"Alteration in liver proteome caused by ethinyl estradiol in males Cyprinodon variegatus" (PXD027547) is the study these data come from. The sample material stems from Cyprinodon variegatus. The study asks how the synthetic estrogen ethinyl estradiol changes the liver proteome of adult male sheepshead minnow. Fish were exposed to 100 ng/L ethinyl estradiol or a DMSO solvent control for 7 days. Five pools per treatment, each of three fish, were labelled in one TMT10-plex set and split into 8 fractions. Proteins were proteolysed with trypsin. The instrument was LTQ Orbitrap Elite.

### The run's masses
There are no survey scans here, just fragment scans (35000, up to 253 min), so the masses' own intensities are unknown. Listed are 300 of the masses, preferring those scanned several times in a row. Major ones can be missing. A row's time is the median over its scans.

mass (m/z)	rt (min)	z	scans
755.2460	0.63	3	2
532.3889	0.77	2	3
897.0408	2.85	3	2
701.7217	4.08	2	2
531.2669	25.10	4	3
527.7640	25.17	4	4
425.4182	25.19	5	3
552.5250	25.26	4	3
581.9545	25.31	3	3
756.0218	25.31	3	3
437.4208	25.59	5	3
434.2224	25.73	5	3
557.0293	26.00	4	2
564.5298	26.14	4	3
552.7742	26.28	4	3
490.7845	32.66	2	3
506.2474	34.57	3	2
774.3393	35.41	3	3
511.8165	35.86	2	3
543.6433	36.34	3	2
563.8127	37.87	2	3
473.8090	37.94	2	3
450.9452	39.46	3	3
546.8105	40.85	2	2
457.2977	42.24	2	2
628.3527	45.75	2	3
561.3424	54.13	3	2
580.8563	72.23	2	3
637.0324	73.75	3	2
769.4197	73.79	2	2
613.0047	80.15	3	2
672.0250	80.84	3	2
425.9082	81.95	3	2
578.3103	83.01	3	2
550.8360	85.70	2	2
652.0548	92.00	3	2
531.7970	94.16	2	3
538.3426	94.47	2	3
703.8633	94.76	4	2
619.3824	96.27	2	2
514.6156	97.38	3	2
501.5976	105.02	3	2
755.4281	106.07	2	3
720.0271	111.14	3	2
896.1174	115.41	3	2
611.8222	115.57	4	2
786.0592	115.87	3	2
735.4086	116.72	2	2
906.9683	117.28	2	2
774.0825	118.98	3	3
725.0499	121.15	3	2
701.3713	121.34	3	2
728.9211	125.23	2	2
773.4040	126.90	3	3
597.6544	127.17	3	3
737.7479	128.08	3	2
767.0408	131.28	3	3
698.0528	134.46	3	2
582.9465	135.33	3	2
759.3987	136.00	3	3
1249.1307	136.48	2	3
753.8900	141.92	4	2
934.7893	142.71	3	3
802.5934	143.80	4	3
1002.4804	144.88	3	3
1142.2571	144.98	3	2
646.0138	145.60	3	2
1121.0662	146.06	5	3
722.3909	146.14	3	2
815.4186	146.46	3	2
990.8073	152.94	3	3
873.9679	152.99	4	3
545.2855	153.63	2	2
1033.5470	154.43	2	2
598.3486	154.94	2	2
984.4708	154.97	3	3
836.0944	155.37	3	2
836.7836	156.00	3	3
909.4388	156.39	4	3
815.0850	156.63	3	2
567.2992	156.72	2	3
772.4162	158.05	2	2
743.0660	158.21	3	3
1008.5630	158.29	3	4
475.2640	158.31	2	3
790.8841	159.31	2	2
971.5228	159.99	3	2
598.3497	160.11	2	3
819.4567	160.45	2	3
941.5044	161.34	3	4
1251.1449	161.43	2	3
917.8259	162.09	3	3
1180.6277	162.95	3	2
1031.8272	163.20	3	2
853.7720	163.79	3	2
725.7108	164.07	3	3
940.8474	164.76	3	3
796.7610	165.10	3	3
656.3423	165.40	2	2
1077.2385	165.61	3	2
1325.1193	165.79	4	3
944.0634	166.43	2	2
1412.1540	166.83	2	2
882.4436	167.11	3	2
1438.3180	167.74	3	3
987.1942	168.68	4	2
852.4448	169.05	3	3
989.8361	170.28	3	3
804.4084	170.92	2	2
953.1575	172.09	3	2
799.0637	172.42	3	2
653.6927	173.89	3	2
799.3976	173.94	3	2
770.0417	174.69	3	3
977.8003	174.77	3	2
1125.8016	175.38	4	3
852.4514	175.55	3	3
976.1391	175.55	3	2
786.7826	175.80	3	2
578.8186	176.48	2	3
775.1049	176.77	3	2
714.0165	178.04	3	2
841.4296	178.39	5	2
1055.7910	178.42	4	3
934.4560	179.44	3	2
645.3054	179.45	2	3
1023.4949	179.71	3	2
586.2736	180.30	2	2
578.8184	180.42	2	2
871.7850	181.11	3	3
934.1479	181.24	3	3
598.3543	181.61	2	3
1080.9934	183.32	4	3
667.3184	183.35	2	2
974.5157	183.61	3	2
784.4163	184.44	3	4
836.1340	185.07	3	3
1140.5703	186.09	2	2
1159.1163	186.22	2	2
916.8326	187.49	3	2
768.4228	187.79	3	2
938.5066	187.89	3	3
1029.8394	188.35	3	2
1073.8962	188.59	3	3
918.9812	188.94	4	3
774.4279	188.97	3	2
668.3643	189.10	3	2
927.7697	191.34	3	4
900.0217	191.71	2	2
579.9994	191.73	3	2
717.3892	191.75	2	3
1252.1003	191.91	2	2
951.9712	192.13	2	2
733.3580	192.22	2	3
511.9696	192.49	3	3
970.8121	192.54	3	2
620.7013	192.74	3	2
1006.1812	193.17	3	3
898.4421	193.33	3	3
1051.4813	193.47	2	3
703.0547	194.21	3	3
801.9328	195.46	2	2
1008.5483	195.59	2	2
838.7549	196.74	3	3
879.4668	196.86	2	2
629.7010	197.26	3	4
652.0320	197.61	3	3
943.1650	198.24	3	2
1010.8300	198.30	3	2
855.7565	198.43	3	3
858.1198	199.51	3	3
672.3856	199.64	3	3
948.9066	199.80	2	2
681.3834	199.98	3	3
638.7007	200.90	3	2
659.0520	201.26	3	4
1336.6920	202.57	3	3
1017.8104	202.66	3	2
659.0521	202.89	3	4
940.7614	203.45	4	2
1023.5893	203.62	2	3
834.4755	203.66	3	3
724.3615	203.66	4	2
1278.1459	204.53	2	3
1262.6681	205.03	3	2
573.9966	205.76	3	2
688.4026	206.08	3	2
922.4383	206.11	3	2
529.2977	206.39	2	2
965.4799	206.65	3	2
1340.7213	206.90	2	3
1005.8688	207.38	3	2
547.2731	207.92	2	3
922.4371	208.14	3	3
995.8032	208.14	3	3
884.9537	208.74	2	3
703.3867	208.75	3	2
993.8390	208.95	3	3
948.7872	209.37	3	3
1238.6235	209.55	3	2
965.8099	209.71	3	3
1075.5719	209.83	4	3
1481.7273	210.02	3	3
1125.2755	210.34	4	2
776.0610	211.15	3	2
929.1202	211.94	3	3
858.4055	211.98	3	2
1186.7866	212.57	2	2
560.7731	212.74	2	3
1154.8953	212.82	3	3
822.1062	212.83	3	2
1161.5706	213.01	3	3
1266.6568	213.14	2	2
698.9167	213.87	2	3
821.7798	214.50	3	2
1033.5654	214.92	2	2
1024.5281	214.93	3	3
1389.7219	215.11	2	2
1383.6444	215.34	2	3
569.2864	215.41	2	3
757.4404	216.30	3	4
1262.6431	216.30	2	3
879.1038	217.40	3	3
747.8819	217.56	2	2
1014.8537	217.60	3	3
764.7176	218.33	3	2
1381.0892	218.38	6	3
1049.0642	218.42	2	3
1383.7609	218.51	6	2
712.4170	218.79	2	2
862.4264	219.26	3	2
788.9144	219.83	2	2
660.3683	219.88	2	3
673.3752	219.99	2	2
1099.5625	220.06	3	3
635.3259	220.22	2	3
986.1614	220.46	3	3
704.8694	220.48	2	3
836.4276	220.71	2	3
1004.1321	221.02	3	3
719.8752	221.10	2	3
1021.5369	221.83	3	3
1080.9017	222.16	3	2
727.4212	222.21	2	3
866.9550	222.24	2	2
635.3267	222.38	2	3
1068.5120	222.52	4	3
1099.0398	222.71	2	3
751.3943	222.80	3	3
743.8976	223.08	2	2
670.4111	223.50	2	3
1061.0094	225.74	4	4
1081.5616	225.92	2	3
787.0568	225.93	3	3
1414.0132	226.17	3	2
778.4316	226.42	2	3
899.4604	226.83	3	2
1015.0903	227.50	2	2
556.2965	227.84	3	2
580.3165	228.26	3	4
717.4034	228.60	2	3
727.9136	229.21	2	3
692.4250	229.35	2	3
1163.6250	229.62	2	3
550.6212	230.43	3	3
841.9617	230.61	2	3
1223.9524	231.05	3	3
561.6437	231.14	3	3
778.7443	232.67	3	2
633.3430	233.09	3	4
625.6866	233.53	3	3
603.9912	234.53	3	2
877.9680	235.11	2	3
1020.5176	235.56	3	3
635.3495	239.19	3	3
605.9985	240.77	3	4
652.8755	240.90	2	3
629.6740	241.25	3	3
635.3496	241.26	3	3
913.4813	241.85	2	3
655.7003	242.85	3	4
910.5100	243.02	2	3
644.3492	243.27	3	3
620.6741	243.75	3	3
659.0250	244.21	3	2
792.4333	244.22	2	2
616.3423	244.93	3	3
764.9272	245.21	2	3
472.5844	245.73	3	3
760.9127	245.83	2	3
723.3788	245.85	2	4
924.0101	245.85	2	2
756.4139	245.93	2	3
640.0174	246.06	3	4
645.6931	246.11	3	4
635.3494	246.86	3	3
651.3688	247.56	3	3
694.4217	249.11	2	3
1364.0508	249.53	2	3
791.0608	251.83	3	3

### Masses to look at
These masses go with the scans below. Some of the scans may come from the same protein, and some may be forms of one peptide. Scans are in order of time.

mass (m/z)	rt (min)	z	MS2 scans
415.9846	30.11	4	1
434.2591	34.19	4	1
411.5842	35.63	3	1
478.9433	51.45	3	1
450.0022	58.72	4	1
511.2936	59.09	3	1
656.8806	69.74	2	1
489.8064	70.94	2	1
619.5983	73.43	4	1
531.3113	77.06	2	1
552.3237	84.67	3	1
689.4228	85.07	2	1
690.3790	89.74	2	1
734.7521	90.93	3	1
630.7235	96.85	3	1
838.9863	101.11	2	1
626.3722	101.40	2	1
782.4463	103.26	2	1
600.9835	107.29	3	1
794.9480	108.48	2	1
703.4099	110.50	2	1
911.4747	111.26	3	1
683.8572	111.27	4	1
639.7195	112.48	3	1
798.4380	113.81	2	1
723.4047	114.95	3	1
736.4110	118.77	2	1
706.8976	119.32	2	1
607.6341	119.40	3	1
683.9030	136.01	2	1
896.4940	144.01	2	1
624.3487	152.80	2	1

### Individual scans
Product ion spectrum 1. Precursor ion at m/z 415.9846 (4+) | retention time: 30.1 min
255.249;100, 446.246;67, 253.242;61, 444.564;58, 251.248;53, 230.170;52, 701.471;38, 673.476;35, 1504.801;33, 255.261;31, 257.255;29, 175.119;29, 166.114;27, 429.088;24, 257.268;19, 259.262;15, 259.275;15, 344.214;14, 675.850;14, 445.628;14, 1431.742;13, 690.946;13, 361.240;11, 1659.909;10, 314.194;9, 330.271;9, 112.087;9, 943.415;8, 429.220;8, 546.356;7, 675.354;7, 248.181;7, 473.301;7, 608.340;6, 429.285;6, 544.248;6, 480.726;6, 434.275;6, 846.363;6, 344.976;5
Annotated peaks:
y1 +R 175.119
y2²⁺ +R 166.114
y3 +D 446.246
y8²⁺ 480.726
b1 +[TMT6plex]-N 344.214
b2 +K[TMT6plex] 701.471
b7²⁺ 608.340
y2-NH3 314.194
y3-NH3 429.220
y4-NH3 544.248
y7-NH3 846.363
y8-NH3 943.415
b4-H2O²⁺ 434.275
a2 673.476
R-NH3 immonium 112.087
cleaved tag 230.170
Best candidate: [TMT6plex]-NK[TMT6plex]PSSQDDRR (90%)

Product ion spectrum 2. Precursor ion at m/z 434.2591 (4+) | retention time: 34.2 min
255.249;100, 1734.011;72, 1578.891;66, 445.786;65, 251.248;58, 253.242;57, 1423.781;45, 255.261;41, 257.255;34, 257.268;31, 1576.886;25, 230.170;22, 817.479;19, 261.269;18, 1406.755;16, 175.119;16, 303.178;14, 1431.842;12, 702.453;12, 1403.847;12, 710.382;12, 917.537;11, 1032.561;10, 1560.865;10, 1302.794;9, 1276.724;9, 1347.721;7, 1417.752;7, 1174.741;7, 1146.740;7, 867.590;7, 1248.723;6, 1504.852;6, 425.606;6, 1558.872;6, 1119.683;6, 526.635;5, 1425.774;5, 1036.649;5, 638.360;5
Annotated peaks:
y1 +R 175.119
y2 +Q 303.178
y5 +K[TMT6plex]QE 917.537
y6 +D 1032.561
b2 +[TMT6plex]-K[TMT6plex]D 702.453
b3 +D 817.479
b4 +K[TMT6plex] 1174.741
b5 +Q 1302.794
b6 +E 1431.842
a4 1146.740
a6 1403.847
precursor 1734.011
cleaved tag 230.170
Best candidate: [TMT6plex]-K[TMT6plex]DDK[TMT6plex]QEQR (90%)

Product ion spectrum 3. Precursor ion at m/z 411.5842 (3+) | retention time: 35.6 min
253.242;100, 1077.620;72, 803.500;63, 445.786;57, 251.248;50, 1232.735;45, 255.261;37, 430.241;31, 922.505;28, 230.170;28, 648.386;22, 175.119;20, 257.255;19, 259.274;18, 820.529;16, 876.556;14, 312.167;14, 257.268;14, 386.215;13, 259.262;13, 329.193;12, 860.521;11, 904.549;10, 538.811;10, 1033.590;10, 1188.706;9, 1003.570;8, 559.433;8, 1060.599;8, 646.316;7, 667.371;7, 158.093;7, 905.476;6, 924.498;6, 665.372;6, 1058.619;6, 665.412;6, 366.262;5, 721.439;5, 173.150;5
Annotated peaks:
y1 +R 175.119
y3 +PG 329.193
y4 +T 430.241
y6 +TD 646.316
b3 +[TMT6plex]-K[TMT6plex]TD 803.500
b4 +T 904.549
b6 +PG 1058.619
y1-NH3 158.093
y3-NH3 312.167
a1 559.433
a4 876.556
precursor 1232.735
cleaved tag 230.170
Best candidate: [TMT6plex]-K[TMT6plex]TDTPGR (98%)

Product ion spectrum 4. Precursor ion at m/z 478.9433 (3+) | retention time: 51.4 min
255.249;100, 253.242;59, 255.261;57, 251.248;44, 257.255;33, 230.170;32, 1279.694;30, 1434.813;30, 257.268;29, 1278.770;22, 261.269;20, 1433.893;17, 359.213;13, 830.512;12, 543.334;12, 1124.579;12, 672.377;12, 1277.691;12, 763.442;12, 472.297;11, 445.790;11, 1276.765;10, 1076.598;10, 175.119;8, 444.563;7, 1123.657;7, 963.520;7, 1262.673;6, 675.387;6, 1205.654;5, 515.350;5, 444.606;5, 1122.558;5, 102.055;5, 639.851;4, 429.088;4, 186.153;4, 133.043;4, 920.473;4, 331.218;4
Annotated peaks: no ion series assigned
Best candidate: unidentified

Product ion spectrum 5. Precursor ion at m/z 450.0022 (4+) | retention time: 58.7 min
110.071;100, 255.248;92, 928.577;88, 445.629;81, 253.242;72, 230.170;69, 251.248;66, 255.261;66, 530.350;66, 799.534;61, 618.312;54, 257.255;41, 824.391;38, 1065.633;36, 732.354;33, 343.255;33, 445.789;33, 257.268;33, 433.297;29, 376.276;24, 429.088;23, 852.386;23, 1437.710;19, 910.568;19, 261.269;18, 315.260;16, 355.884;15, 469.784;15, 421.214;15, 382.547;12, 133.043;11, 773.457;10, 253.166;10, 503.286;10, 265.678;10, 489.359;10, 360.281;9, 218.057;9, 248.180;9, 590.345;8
Annotated peaks:
y1 +K[TMT6plex] 376.276
y2 +G 433.297
y3 +P 530.350
y3²⁺ 265.678
y5 +IR 799.534
y6 +E 928.577
y7 +H 1065.633
y7³⁺ 355.884
y8²⁺ +N 590.345
b1 +[TMT6plex]-L 343.255
b2 +C[Carbamidomethyl] 503.286
b3 +D 618.312
b4 +N 732.354
y6-H2O 910.568
y10-NH3 1437.710
b5-NH3 852.386
a1 315.260
H immonium 110.071
C(cam) immonium 133.043
cleaved tag 230.170
Best candidate: [TMT6plex]-LC[Carbamidomethyl]DNHEIRPGK[TMT6plex] (99%)

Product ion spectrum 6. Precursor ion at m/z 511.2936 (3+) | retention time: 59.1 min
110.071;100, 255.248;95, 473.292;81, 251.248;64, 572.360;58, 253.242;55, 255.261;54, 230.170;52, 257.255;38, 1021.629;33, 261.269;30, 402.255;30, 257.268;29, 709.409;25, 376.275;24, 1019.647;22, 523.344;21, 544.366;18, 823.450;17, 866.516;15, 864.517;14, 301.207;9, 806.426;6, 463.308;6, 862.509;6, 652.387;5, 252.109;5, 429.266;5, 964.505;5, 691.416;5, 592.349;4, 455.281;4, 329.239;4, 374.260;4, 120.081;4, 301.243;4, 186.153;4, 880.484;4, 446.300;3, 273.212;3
Annotated peaks:
y1 +K[TMT6plex] 376.275
y2 +F 523.344
y3 +E 652.387
b1 +[TMT6plex]-A 301.207
b2 +T 402.255
b3 +A 473.292
b4 +V 572.360
b7 +HNG 880.484
b3-H2O 455.281
a1 273.212
a2 374.260
a4 544.366
HN internal 252.109
H immonium 110.071
F immonium 120.081
cleaved tag 230.170
Best candidate: [TMT6plex]-ATAVHNGEFK[TMT6plex] (99%)

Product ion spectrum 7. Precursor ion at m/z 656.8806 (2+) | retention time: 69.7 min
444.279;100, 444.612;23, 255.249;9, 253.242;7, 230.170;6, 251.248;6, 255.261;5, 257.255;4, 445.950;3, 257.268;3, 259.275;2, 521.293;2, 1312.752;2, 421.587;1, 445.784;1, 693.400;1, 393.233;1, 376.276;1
Annotated peaks:
y1 +K[TMT6plex] 376.276
y4 +STE 693.400
b1 +[TMT6plex]-Y 393.233
b2 +Q 521.293
precursor 1312.752
cleaved tag 230.170
Best candidate: [TMT6plex]-YQVSTEK[TMT6plex] (75%)

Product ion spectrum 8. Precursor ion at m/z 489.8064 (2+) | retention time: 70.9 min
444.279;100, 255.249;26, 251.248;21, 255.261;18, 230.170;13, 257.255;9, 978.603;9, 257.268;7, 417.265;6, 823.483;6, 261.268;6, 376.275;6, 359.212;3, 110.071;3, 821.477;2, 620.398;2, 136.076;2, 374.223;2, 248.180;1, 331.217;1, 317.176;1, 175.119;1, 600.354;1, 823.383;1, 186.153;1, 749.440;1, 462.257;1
Annotated peaks: no ion series assigned
Best candidate: none found

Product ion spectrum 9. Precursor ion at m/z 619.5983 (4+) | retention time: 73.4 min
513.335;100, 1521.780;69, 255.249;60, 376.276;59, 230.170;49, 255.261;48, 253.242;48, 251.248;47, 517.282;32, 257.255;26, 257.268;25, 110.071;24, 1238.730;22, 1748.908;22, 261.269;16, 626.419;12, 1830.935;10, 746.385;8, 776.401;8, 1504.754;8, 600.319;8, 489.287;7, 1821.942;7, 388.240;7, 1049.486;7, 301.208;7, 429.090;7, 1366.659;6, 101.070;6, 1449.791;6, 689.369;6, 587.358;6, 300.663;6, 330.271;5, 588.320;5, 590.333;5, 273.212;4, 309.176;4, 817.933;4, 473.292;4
Annotated peaks:
y1 +K[TMT6plex] 376.276
y2 +H 513.335
y3 +L 626.419
b1 +[TMT6plex]-A 301.208
b2 +S 388.240
b3 +E 517.282
b5 +TQ 746.385
b8 +STD 1049.486
b10 +K[TMT6plex]D 1521.780
b11²⁺ +L 817.933
b12 +N 1748.908
b4-H2O 600.319
b10-NH3 1504.754
a1 273.212
a3 489.287
DK[TMT6plex] internal 473.292
DK[TMT6plex]D internal 588.320
TDK[TMT6plex]D internal 689.369
Q immonium 101.070
H immonium 110.071
cleaved tag 230.170
Best candidate: [TMT6plex]-ASETQSTDK[TMT6plex]DLNTLHK[TMT6plex] (99%)

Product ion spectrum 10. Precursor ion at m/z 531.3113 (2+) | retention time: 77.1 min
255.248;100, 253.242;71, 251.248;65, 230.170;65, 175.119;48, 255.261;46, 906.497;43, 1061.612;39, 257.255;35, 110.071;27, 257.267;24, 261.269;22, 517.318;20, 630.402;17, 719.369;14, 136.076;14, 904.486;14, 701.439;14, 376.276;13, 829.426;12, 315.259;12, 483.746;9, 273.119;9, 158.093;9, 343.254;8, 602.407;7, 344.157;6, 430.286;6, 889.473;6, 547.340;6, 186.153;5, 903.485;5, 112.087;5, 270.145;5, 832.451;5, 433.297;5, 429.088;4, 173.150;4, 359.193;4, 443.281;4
Annotated peaks:
y1 +R 175.119
y7 719.369
b1 +[TMT6plex]-I 343.254
b2 +S 430.286
b3 +S 517.318
b4 +L 630.402
b5 +A 701.439
y1-NH3 158.093
y2-NH3 273.119
y3-NH3 344.157
a1 315.259
a4 602.407
precursor 1061.612
R-NH3 immonium 112.087
cleaved tag 230.170
Best candidate: [TMT6plex]-ISSLAADR (99%)

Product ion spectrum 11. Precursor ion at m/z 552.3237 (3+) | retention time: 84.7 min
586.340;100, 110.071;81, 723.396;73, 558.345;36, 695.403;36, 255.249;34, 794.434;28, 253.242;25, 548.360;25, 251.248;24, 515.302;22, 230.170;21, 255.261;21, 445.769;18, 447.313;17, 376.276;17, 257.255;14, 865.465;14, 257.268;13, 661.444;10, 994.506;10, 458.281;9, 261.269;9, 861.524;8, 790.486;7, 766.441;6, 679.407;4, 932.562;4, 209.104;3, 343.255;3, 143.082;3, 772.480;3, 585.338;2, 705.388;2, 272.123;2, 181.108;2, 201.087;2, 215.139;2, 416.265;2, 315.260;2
Annotated peaks:
y1 +K[TMT6plex] 376.276
y2 +A 447.313
y3 +T 548.360
y4 +L 661.444
y5 +E 790.486
y6 +A 861.524
y7 +A 932.562
b1 +[TMT6plex]-L 343.255
b2 +D 458.281
b3 +G 515.302
b4 +A 586.340
b5 +H 723.396
b6 +A 794.434
b7 +A 865.465
b8 +E 994.506
y5-H2O 772.480
b5-H2O 705.388
a1 315.260
a4 558.345
a5 695.403
a6 766.441
AA internal 143.082
AH-CO internal 181.108
AE internal 201.087
AH internal 209.104
LT internal 215.139
AAE internal 272.123
H immonium 110.071
cleaved tag 230.170
Best candidate: [TMT6plex]-LDGAHAAELTAK[TMT6plex] (99%)

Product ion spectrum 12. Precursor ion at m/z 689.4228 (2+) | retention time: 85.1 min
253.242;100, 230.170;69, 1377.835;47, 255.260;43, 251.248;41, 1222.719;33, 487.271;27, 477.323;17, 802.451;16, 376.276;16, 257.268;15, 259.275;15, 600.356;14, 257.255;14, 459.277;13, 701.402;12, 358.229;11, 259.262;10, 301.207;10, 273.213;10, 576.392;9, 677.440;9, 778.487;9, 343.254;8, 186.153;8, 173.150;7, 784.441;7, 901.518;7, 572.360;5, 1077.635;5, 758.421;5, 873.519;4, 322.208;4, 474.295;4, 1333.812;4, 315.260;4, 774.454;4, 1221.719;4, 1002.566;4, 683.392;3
Annotated peaks:
y1 +K[TMT6plex] 376.276
y2 +T 477.323
y3 +V 576.392
y4 +T 677.440
y5 +T 778.487
y8 +GEL 1077.635
b1 +[TMT6plex]-A 301.207
b2 +G 358.229
b3 +E 487.271
b4 +L 600.356
b5 +T 701.402
b6 +T 802.451
b7 +V 901.518
b8 +T 1002.566
b5-H2O 683.392
b6-H2O 784.441
a1 273.213
a3 459.277
a4 572.360
a6 774.454
a7 873.519
precursor 1377.835
cleaved tag 230.170
Best candidate: [TMT6plex]-AGELTTVTK[TMT6plex] (99%)

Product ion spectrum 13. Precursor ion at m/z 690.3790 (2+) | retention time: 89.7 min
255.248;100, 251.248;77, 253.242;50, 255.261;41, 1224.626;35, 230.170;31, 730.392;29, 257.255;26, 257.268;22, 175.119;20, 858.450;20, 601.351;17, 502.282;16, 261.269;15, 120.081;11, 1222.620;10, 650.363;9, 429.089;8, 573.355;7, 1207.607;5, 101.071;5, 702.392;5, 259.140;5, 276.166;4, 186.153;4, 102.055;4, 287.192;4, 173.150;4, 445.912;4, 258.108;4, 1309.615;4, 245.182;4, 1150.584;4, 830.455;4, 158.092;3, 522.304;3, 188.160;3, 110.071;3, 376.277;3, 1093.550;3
Annotated peaks:
y1 +R 175.119
y2 +T 276.166
y4 +FV 522.304
y5 +Q 650.363
b1 +[TMT6plex]-G 287.192
b3 +TN 502.282
b4 +V 601.351
b5 +E 730.392
b6 +Q 858.450
y1-NH3 158.092
y2-NH3 259.140
a4 573.355
a6 830.455
Q immonium 101.071
E immonium 102.055
F immonium 120.081
cleaved tag 230.170
Best candidate: [TMT6plex]-GTNVEQFVTR (99%)

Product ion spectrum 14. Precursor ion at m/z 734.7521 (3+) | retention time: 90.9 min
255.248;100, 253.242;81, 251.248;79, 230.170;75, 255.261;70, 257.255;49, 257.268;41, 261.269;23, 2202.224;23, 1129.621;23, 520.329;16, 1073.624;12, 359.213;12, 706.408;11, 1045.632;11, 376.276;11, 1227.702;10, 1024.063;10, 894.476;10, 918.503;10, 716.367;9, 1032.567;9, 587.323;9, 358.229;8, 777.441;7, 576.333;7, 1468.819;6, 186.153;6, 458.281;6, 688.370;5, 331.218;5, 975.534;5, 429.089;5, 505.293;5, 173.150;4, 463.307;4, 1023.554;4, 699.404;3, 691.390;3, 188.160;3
Annotated peaks:
y1 +K[TMT6plex] 376.276
y2 +S 463.307
y3 +G 520.329
y4 +W 706.408
y5 +A 777.441
y8 +GPT 1032.567
y9 +P 1129.621
b1 +[TMT6plex]-E 359.213
b2 +V 458.281
b3 +E 587.323
b4 +E 716.367
b5 +K[TMT6plex] 1073.624
b7 +PG 1227.702
a1 331.218
a4 688.370
a5 1045.632
precursor 2202.224
cleaved tag 230.170
Best candidate: [TMT6plex]-EVEEK[TMT6plex]PGPTAWGSK[TMT6plex] (99%)

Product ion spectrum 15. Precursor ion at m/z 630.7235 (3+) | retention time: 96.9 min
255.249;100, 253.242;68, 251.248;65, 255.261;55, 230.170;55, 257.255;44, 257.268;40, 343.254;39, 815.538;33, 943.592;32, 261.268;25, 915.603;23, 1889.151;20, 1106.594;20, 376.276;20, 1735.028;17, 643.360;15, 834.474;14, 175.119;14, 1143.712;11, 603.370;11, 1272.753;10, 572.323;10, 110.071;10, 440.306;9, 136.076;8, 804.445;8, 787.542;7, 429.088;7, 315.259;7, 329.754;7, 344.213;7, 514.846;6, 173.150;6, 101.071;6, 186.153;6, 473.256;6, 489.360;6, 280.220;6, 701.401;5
Annotated peaks:
y1 +K[TMT6plex] 376.276
y2 +L 489.360
y5 +SEE 834.474
b3 +[TMT6plex]-K[TMT6plex]VE 815.538
b4 +Q 943.592
b6 +IS 1143.712
b7 +E 1272.753
b8²⁺ +E 701.401
y9-H2O²⁺ 643.360
a3 787.542
a4 915.603
Q immonium 101.071
cleaved tag 230.170
Best candidate: [TMT6plex]-K[TMT6plex]VEQISEELK[TMT6plex] (99%)

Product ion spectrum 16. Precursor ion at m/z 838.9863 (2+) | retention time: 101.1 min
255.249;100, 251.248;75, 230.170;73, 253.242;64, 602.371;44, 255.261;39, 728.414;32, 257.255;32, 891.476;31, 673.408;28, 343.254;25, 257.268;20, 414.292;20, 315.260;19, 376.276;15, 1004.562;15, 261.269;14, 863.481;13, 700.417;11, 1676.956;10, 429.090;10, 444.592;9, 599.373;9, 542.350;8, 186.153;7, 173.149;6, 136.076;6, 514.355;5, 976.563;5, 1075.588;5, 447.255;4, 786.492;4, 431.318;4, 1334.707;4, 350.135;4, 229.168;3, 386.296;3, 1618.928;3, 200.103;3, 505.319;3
Annotated peaks:
y1 +K[TMT6plex] 376.276
y2 +E 505.319
y3 +P 602.371
y4 +A 673.408
y5 +I 786.492
y10 1334.707
b1 +[TMT6plex]-L 343.254
b2 +A 414.292
b3 +Q 542.350
b4 +G 599.373
b5 +E 728.414
b6 +Y 891.476
b7 +I 1004.562
a1 315.260
a2 386.296
a3 514.355
a5 700.417
a6 863.481
a7 976.563
precursor 1676.956
GEY internal 350.135
Y immonium 136.076
cleaved tag 230.170
Best candidate: [TMT6plex]-LAQGEYIAPEK[TMT6plex] (99%)

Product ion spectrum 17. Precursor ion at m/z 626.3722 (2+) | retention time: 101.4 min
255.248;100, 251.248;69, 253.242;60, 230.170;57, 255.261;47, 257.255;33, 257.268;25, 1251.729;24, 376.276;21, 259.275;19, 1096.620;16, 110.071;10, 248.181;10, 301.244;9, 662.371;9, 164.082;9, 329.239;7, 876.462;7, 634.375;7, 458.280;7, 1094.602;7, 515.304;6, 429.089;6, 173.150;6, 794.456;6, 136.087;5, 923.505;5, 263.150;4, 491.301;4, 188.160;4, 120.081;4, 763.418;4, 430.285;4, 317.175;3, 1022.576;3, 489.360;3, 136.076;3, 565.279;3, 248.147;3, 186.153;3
Annotated peaks:
y1 +K[TMT6plex] 376.276
y2 +D 491.301
y5 +GFV 794.456
y6 +E 923.505
b1 +[TMT6plex]-V 329.239
b2 +E 458.280
b3 +G 515.304
b4 +F 662.371
b6 +VD 876.462
a1 301.244
a2 430.285
a4 634.375
precursor 1251.729
F immonium 120.081
cleaved tag 230.170
Best candidate: [TMT6plex]-VEGFVDK[TMT6plex] (85%)

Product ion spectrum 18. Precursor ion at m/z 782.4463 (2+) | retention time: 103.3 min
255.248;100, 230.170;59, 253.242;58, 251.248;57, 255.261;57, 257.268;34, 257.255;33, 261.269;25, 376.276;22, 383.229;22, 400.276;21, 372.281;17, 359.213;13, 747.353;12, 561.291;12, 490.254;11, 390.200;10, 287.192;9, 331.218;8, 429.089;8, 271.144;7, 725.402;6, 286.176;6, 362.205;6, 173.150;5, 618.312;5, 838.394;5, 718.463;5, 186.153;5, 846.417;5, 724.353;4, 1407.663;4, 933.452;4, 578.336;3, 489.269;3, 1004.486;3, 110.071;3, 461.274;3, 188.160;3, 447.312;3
Annotated peaks:
y1 +K[TMT6plex] 376.276
y2 +A 447.312
y5 +SAL 718.463
b1 +[TMT6plex]-C[Carbamidomethyl] 390.200
b2 +V 489.269
b3 +E 618.312
b4 +E 747.353
b5 +V 846.417
b6 +S 933.452
b7 +A 1004.486
a1 362.205
a2 461.274
cleaved tag 230.170
Best candidate: [TMT6plex]-C[Carbamidomethyl]VEEVSALAK[TMT6plex] (90%)
Further peaks fit a co-eluting peptide: [TMT6plex]-EMAYNFSDK[TMT6plex] (2+), giving b2 490.254, b3 561.291, y3 578.336, b4 724.353, y4 725.402, b5 838.394

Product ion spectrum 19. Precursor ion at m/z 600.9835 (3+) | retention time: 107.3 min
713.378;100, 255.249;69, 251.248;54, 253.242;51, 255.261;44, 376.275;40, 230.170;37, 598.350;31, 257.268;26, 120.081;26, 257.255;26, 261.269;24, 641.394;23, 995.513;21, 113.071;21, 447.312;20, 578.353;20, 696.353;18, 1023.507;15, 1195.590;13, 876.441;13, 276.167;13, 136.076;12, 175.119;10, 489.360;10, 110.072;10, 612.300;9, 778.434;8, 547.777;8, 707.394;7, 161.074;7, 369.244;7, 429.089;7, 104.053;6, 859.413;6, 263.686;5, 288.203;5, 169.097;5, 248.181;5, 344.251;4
Annotated peaks:
y1 +K[TMT6plex] 376.275
y2 +A 447.312
y3 +M 578.353
y4 +E 707.394
y5 +A 778.434
b3 +[TMT6plex]-RPD 598.350
b4 +D 713.378
b5 +Y 876.441
b6 +F 1023.507
b7²⁺ +A 547.777
b8²⁺ +E 612.300
b4-NH3 696.353
b5-NH3 859.413
a6 995.513
M immonium 104.053
F immonium 120.081
Y immonium 136.076
cleaved tag 230.170
Best candidate: [TMT6plex]-RPDDYFAEMAK[TMT6plex] (99%)

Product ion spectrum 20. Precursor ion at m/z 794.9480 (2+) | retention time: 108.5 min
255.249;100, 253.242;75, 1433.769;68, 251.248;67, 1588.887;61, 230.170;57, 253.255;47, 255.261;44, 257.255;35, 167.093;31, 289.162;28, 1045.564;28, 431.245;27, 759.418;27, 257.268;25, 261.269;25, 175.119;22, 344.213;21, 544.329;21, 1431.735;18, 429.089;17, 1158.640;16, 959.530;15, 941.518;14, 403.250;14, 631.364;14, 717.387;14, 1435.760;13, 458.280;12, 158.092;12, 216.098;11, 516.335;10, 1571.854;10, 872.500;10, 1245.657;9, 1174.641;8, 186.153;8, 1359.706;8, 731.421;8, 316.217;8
Annotated peaks:
y1 +R 175.119
y3 +GG 289.162
y7 717.387
y10 +SQI 1045.564
y11 +I 1158.640
b1 +[TMT6plex]-N 344.213
b2 +S 431.245
b3 +I 544.329
b4 +S 631.364
b5 +Q 759.418
b6 +I 872.500
b7 +S 959.530
y1-NH3 158.092
b7-H2O 941.518
a1 316.217
a2 403.250
a3 516.335
a5 731.421
precursor 1588.887
cleaved tag 230.170
Best candidate: [TMT6plex]-NSISQISVLEGGR (99%)

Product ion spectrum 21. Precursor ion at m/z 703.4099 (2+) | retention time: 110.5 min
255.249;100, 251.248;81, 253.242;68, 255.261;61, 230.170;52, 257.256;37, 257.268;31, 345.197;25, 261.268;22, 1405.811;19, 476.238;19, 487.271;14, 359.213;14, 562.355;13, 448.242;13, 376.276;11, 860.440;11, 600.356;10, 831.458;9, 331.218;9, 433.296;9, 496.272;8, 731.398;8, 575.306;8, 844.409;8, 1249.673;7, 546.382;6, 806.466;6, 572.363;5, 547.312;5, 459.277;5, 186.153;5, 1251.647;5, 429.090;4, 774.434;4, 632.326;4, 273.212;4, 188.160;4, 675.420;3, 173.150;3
Annotated peaks:
y1 +K[TMT6plex] 376.276
y2 +G 433.296
y3 +L 546.382
y4 +E 675.420
y5 +M 806.466
b1 +[TMT6plex]-E 359.213
b2 +Q 487.271
b3 +L 600.356
b4 +M 731.398
b5 +E 860.440
a1 331.218
a2 459.277
a3 572.363
precursor 1405.811
cleaved tag 230.170
Best candidate: [TMT6plex]-EQLMELGK[TMT6plex] (98%)

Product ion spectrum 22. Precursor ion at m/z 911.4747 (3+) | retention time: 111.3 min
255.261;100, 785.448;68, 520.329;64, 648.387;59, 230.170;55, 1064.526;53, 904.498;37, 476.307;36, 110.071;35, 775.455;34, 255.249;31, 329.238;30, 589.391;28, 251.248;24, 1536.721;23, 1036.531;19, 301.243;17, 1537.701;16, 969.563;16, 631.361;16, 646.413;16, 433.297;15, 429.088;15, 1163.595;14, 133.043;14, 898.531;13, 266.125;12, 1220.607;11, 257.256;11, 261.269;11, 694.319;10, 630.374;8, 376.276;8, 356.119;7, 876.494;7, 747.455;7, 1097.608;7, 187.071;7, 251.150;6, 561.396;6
Annotated peaks:
y1 +K[TMT6plex] 376.276
y2 +G 433.297
y3 +S 520.329
y4 +Q 648.387
y5 +H 785.448
y6 +L 898.531
y7 +A 969.563
b1 +[TMT6plex]-V 329.238
b2 +F 476.307
b3 +I 589.391
b4 +G 646.413
b5 +E 775.455
b6 +E 904.498
b7 +C[Carbamidomethyl] 1064.526
b8 +V 1163.595
b13 1536.721
y4-H2O 630.374
y4-NH3 631.361
a1 301.243
a3 561.396
a5 747.455
a7 1036.531
GE internal 187.071
LH internal 251.150
HQ internal 266.125
H immonium 110.071
C(cam) immonium 133.043
cleaved tag 230.170
Best candidate: [TMT6plex]-VFIGEEC[Carbamidomethyl]VGGGSDVQALHQSGK[TMT6plex] (99%)

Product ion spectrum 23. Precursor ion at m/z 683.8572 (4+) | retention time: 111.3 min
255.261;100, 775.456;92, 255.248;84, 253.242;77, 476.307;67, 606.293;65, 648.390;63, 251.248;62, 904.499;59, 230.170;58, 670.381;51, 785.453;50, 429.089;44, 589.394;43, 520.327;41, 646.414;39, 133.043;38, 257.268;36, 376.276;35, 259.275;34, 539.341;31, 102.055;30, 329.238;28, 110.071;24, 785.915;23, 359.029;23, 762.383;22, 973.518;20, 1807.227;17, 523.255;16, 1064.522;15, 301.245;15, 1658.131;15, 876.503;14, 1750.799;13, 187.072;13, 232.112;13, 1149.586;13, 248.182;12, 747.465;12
Same neutral mass as scan 22, at another charge and at about the same time. Shared peaks include that scan's b4, b5, b6, b7, y1, y3, y4 and y5.
Annotated peaks:
y1 +K[TMT6plex] 376.276
y3 +SG 520.327
y4 +Q 648.390
y5 +H 785.453
b1 +[TMT6plex]-V 329.238
b2 +F 476.307
b3 +I 589.394
b4 +G 646.414
b5 +E 775.456
b6 +E 904.499
b7 +C[Carbamidomethyl] 1064.522
a1 301.245
a5 747.465
a6 876.503
E immonium 102.055
H immonium 110.071
C(cam) immonium 133.043
cleaved tag 230.170
Best candidate: [TMT6plex]-VFIGEEC[Carbamidomethyl]VGGGSDVQALHQSGK[TMT6plex] (99%)

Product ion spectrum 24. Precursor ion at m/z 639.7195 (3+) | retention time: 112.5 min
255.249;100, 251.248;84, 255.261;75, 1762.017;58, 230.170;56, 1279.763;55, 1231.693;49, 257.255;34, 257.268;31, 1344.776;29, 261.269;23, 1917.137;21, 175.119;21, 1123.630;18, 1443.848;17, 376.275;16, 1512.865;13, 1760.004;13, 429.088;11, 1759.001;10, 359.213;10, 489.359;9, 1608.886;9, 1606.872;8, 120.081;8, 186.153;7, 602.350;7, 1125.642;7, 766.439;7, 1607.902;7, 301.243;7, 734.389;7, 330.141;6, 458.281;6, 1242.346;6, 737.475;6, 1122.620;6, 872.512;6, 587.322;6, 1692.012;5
Annotated peaks:
y1 +R 175.119
y8 872.512
b1 +[TMT6plex]-E 359.213
b7 1231.693
b8 +L 1344.776
b9 +V 1443.848
b10-H2O 1512.865
precursor 1917.137
cleaved tag 230.170
Best candidate: [TMT6plex]-ELK[TMT6plex]ESGELVSVLR (99%)

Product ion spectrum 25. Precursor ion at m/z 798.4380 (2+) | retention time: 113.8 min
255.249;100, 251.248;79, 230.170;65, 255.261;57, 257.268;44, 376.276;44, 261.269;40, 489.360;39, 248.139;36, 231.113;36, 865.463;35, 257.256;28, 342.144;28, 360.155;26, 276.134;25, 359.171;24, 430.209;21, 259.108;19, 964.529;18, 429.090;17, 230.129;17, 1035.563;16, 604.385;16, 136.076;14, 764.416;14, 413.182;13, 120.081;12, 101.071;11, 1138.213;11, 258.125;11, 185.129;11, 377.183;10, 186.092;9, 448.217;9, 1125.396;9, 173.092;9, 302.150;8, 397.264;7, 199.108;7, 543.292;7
Annotated peaks:
y1 +K[TMT6plex] 376.276
y2 +I 489.360
y3 +D 604.385
y4 +C[Carbamidomethyl] 764.416
y5 +T 865.463
y6 +V 964.529
y7 +A 1035.563
b2 +QF 276.134
b3 +T 377.183
b4 +A 448.217
b2-H2O 258.125
b2-NH3 259.108
b3-H2O 359.171
b3-NH3 360.155
b4-H2O 430.209
b5-H2O 543.292
a1 101.071
a2 248.139
F immonium 120.081
cleaved tag 230.170
Best candidate: QFTAIAVTC[Carbamidomethyl]DIK[TMT6plex] (99%)

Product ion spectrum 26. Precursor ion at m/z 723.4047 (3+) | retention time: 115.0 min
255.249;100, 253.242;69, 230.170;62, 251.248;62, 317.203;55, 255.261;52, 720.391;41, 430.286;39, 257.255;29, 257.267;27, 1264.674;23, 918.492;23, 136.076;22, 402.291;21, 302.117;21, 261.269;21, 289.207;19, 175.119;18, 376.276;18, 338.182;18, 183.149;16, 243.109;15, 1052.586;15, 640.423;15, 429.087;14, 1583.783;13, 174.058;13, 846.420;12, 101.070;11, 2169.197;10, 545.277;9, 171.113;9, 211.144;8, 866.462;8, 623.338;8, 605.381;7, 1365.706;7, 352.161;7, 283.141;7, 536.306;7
Annotated peaks:
y1 +R 175.119
y2 +Y 338.182
y6 1052.586
y8 +PD 1264.674
b1 +[TMT6plex]-S 317.203
b2 +L 430.286
b4 +PI 640.423
a1 289.207
a2 402.291
Y immonium 136.076
cleaved tag 230.170
Best candidate: [TMT6plex]-SLPIYTPDK[TMT6plex]VEEYR (99%)

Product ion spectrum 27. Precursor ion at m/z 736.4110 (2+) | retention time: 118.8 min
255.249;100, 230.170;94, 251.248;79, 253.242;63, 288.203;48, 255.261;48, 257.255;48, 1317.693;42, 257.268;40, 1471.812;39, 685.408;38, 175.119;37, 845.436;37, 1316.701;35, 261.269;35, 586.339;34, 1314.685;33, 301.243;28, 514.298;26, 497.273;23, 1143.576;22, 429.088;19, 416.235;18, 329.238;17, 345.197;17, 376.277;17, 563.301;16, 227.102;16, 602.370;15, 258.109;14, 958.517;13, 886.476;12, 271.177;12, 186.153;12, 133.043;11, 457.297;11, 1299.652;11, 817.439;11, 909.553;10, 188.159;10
Annotated peaks:
y1 +R 175.119
y2 +L 288.203
y4 +PE 514.298
y7 +VC[Carbamidomethyl]L 886.476
y9 +QE 1143.576
b1 +[TMT6plex]-V 329.238
b2 +Q 457.297
b3 +E 586.339
b4 +V 685.408
b5 +C[Carbamidomethyl] 845.436
b6 +L 958.517
y2-NH3 271.177
y4-NH3 497.273
a1 301.243
a5 817.439
precursor 1471.812
C(cam) immonium 133.043
cleaved tag 230.170
Best candidate: [TMT6plex]-VQEVC[Carbamidomethyl]LPELR (99%)

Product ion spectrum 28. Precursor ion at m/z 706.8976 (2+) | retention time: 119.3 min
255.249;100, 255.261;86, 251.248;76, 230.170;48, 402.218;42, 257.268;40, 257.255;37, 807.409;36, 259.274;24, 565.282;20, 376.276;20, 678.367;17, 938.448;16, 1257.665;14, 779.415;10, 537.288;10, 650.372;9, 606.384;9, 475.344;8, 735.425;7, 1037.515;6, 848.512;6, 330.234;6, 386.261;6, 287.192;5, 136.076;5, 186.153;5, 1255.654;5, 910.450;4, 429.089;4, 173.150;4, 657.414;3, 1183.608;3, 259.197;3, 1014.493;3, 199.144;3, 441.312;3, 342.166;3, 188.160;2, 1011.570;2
Annotated peaks:
y1 +K[TMT6plex] 376.276
y2 +V 475.344
y3 +M 606.384
y4 +E 735.425
y5 +L 848.512
y6 +Y 1011.570
b1 +[TMT6plex]-G 287.192
b2 +D 402.218
b3 +Y 565.282
b4 +L 678.367
b5 +E 807.409
b6 +M 938.448
b7 +V 1037.515
a1 259.197
a3 537.288
a4 650.372
a5 779.415
a6 910.450
Y immonium 136.076
cleaved tag 230.170
Best candidate: [TMT6plex]-GDYLEMVK[TMT6plex] (99%)

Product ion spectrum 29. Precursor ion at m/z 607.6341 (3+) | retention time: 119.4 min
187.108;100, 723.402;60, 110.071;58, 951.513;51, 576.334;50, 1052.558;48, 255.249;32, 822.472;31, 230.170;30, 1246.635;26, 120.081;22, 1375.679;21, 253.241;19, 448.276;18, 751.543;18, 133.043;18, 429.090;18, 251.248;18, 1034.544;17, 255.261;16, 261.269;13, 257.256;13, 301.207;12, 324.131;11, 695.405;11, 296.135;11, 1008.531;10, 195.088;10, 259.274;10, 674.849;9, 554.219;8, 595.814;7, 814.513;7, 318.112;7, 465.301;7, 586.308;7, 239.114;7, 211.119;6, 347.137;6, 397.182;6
Annotated peaks:
y2 +PA 187.108
y3 +C[Carbamidomethyl] 347.137
b1 +[TMT6plex]-A 301.207
b2 +F 448.276
b3 +Q 576.334
b4 +F 723.402
b5 +V 822.472
b6 +E 951.513
b7 +T 1052.558
b9 +HG 1246.635
b10 +E 1375.679
b7-H2O 1034.544
b8-H2O²⁺ 586.308
a4 695.405
HG internal 195.088
TH-CO internal 211.119
TH internal 239.114
THG internal 296.135
HGE internal 324.131
H immonium 110.071
F immonium 120.081
C(cam) immonium 133.043
cleaved tag 230.170
Best candidate: [TMT6plex]-AFQFVETHGEVC[Carbamidomethyl]PA (99%)

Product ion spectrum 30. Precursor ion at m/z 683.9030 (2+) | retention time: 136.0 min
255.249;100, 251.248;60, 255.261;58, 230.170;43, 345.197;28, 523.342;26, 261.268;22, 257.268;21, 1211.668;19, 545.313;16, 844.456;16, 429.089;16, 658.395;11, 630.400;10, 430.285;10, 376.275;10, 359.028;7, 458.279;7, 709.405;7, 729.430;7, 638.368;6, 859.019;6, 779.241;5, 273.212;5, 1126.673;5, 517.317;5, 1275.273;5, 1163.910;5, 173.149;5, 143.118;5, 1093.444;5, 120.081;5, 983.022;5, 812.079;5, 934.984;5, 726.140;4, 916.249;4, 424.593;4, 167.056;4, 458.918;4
Annotated peaks:
y1 +K[TMT6plex] 376.275
y2 +F 523.342
y3 +D 638.368
y4 +A 709.405
b1 +[TMT6plex]-D 345.197
b2 +L 458.279
b3 +S 545.313
b4 +L 658.395
b5 +A 729.430
b6 +D 844.456
a2 430.285
a3 517.317
a4 630.400
F immonium 120.081
cleaved tag 230.170
Best candidate: [TMT6plex]-DLSLADFK[TMT6plex] (99%)

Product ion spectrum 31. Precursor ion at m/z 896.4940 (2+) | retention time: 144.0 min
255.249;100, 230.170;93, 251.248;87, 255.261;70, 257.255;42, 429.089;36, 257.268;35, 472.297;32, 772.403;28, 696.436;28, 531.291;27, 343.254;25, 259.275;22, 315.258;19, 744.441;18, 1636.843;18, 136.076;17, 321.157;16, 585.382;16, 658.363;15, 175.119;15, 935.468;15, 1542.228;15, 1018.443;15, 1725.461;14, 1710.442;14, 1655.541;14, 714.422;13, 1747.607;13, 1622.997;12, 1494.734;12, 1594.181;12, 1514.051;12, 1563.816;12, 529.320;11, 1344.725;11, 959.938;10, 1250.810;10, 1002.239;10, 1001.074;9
Annotated peaks:
y1 +R 175.119
y6 744.441
b1 +[TMT6plex]-I 343.254
b2 +E 472.297
b3 +G 529.320
b4 +E 658.363
b5 +N 772.403
b6 +Y 935.468
y2-NH3 321.157
y4-NH3 531.291
a1 315.258
Y immonium 136.076
cleaved tag 230.170
Best candidate: [TMT6plex]-IEGENYLPVPIYR (95%)

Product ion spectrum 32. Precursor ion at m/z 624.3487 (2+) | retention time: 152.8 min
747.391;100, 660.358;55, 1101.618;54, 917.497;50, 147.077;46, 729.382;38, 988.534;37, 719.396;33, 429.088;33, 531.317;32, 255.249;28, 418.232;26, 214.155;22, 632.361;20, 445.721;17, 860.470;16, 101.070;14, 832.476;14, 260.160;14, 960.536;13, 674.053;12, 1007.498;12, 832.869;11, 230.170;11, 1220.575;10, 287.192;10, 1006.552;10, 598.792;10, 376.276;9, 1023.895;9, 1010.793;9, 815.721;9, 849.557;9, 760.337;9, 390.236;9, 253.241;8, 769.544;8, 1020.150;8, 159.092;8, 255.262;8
Annotated peaks:
y1 +Q 147.077
y2 +L 260.160
b1 +[TMT6plex]-G 287.192
b2 +M 418.232
b3 +L 531.317
b4 +E 660.358
b5 +S 747.391
b6 +I 860.470
b7 +G 917.497
b8 +A 988.534
b9 +L 1101.618
b5-H2O 729.382
a2 390.236
a4 632.361
a5 719.396
a6 832.476
a8 960.536
Q immonium 101.070
cleaved tag 230.170
Best candidate: [TMT6plex]-GMLESIGALQ (99%)

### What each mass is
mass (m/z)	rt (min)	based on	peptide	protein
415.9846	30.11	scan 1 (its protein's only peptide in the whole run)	[TMT6plex]-NK[TMT6plex]PSSQDDRR	Syntaxin binding protein 3 (A0A3Q2E4Y2) (rests on one peptide)
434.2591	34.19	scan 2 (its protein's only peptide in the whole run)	[TMT6plex]-K[TMT6plex]DDK[TMT6plex]QEQR	T-complex protein 1 subunit eta (A0A3Q2CMR5) (rests on one peptide)
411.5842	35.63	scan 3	[TMT6plex]-K[TMT6plex]TDTPGR	Zgc:153704 (A0A3Q2G183)
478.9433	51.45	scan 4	no label	-
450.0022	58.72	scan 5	[TMT6plex]-LC[Carbamidomethyl]DNHEIRPGK[TMT6plex]	Heterogeneous nuclear ribonucleoprotein R (A0A3Q2D9Q3)
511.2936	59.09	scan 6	[TMT6plex]-ATAVHNGEFK[TMT6plex]	Thioredoxin-dependent peroxide reductase, mitochondrial (A0A3Q2GBR6)
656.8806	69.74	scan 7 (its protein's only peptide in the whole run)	[TMT6plex]-YQVSTEK[TMT6plex] (uncertain)	methylcrotonoyl-CoA carboxylase (A0A3Q2ED15), if the peptide is right (rests on one peptide)
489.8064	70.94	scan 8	no label	-
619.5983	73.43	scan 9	[TMT6plex]-ASETQSTDK[TMT6plex]DLNTLHK[TMT6plex]	Actin-related protein 2/3 complex subunit (A0A3Q2G6Y7)
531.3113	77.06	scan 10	[TMT6plex]-ISSLAADR	Unconventional myosin-Ib (A0A3Q2C8I6)
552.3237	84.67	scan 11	[TMT6plex]-LDGAHAAELTAK[TMT6plex]	Glutaredoxin 3 (A0A3Q2DER2)
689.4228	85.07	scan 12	[TMT6plex]-AGELTTVTK[TMT6plex]	Zgc:153704 (A0A3Q2G183)
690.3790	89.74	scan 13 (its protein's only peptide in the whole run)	[TMT6plex]-GTNVEQFVTR	N-terminal EF-hand calcium binding protein 2 (A0A3Q2D6R6) (rests on one peptide)
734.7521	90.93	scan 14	[TMT6plex]-EVEEK[TMT6plex]PGPTAWGSK[TMT6plex]	Actin-related protein 2/3 complex subunit (A0A3Q2G6Y7)
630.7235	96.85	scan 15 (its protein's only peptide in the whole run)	[TMT6plex]-K[TMT6plex]VEQISEELK[TMT6plex]	Endoplasmic reticulum lectin (A0A3Q2DL45) (rests on one peptide)
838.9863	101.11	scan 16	[TMT6plex]-LAQGEYIAPEK[TMT6plex]	Long-chain-fatty-acid--CoA ligase (A0A3Q2FQY4)
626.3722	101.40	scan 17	[TMT6plex]-VEGFVDK[TMT6plex]	Unconventional myosin-Ib (A0A3Q2C8I6)
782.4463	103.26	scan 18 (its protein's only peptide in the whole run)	[TMT6plex]-C[Carbamidomethyl]VEEVSALAK[TMT6plex]	Probable D-lactate dehydrogenase, mitochondrial (A0A3Q2G332) (rests on one peptide)
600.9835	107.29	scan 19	[TMT6plex]-RPDDYFAEMAK[TMT6plex]	EBNA1 binding protein 2 (A0A3Q2FGP2)
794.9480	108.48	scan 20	[TMT6plex]-NSISQISVLEGGR	Actin-related protein 2/3 complex subunit (A0A3Q2G6Y7)
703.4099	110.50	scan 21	[TMT6plex]-EQLMELGK[TMT6plex]	Long-chain-fatty-acid--CoA ligase (A0A3Q2FQY4)
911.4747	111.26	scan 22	[TMT6plex]-VFIGEEC[Carbamidomethyl]VGGGSDVQALHQSGK[TMT6plex]	Glutaredoxin-1 (A0A3Q2D8X5)
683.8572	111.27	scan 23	[TMT6plex]-VFIGEEC[Carbamidomethyl]VGGGSDVQALHQSGK[TMT6plex]	Glutaredoxin-1 (A0A3Q2D8X5)
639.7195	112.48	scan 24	[TMT6plex]-ELK[TMT6plex]ESGELVSVLR	Glutaredoxin 3 (A0A3Q2DER2)
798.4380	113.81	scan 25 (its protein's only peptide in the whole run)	QFTAIAVTC[Carbamidomethyl]DIK[TMT6plex]	Cytidine deaminase (A0A3Q2GE13) (rests on one peptide)
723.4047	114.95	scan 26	[TMT6plex]-SLPIYTPDK[TMT6plex]VEEYR	Unconventional myosin-Ib (A0A3Q2C8I6)
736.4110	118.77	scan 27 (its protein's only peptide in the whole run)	[TMT6plex]-VQEVC[Carbamidomethyl]LPELR	Fatty acid amide hydrolase 2b (A0A3Q2D1K6) (rests on one peptide)
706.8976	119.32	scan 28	[TMT6plex]-GDYLEMVK[TMT6plex]	Unconventional myosin-Ib (A0A3Q2C8I6)
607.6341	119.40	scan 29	[TMT6plex]-AFQFVETHGEVC[Carbamidomethyl]PA	Thioredoxin-dependent peroxide reductase, mitochondrial (A0A3Q2GBR6)
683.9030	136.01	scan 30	[TMT6plex]-DLSLADFK[TMT6plex]	Thioredoxin-dependent peroxide reductase, mitochondrial (A0A3Q2GBR6)
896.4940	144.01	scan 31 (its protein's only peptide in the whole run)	[TMT6plex]-IEGENYLPVPIYR	Selenoprotein T (A0A3Q2GFR9) (rests on one peptide)
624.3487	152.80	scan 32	[TMT6plex]-GMLESIGALQ	Glutaredoxin-1 (A0A3Q2D8X5)

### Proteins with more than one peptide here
- Scans 3 and 12: 2 peptides of Zgc:153704 (A0A3Q2G183). These scans cover residues 139-145 and 179-187 of its 229 residues.
- Scans 6, 29 and 30: 3 peptides of Thioredoxin-dependent peroxide reductase, mitochondrial (A0A3Q2GBR6). These scans cover residues 67-84 and 211-224 of its 248 residues.
- Scans 9, 14 and 20: 3 peptides of Actin-related protein 2/3 complex subunit (A0A3Q2G6Y7). These scans cover residues 175-188 and 317-345 of its 378 residues.
- Scans 10, 17, 26 and 28: 4 peptides of Unconventional myosin-Ib (A0A3Q2C8I6). These scans cover residues 57-70, 520-526, 995-1002 and 1110-1117 of its 1170 residues.
- Scans 11 and 24: 2 peptides of Glutaredoxin 3 (A0A3Q2DER2). These scans cover residues 100-111 and 317-329 of its 332 residues.
- Scans 16 and 21: 2 peptides of Long-chain-fatty-acid--CoA ligase (A0A3Q2FQY4). These scans cover residues 274-281 and 587-597 of its 722 residues.
- Scans 22, 23 and 32: 2 peptides of Glutaredoxin-1 (A0A3Q2D8X5). These scans cover residues 73-94 and 97-106 of its 106 residues.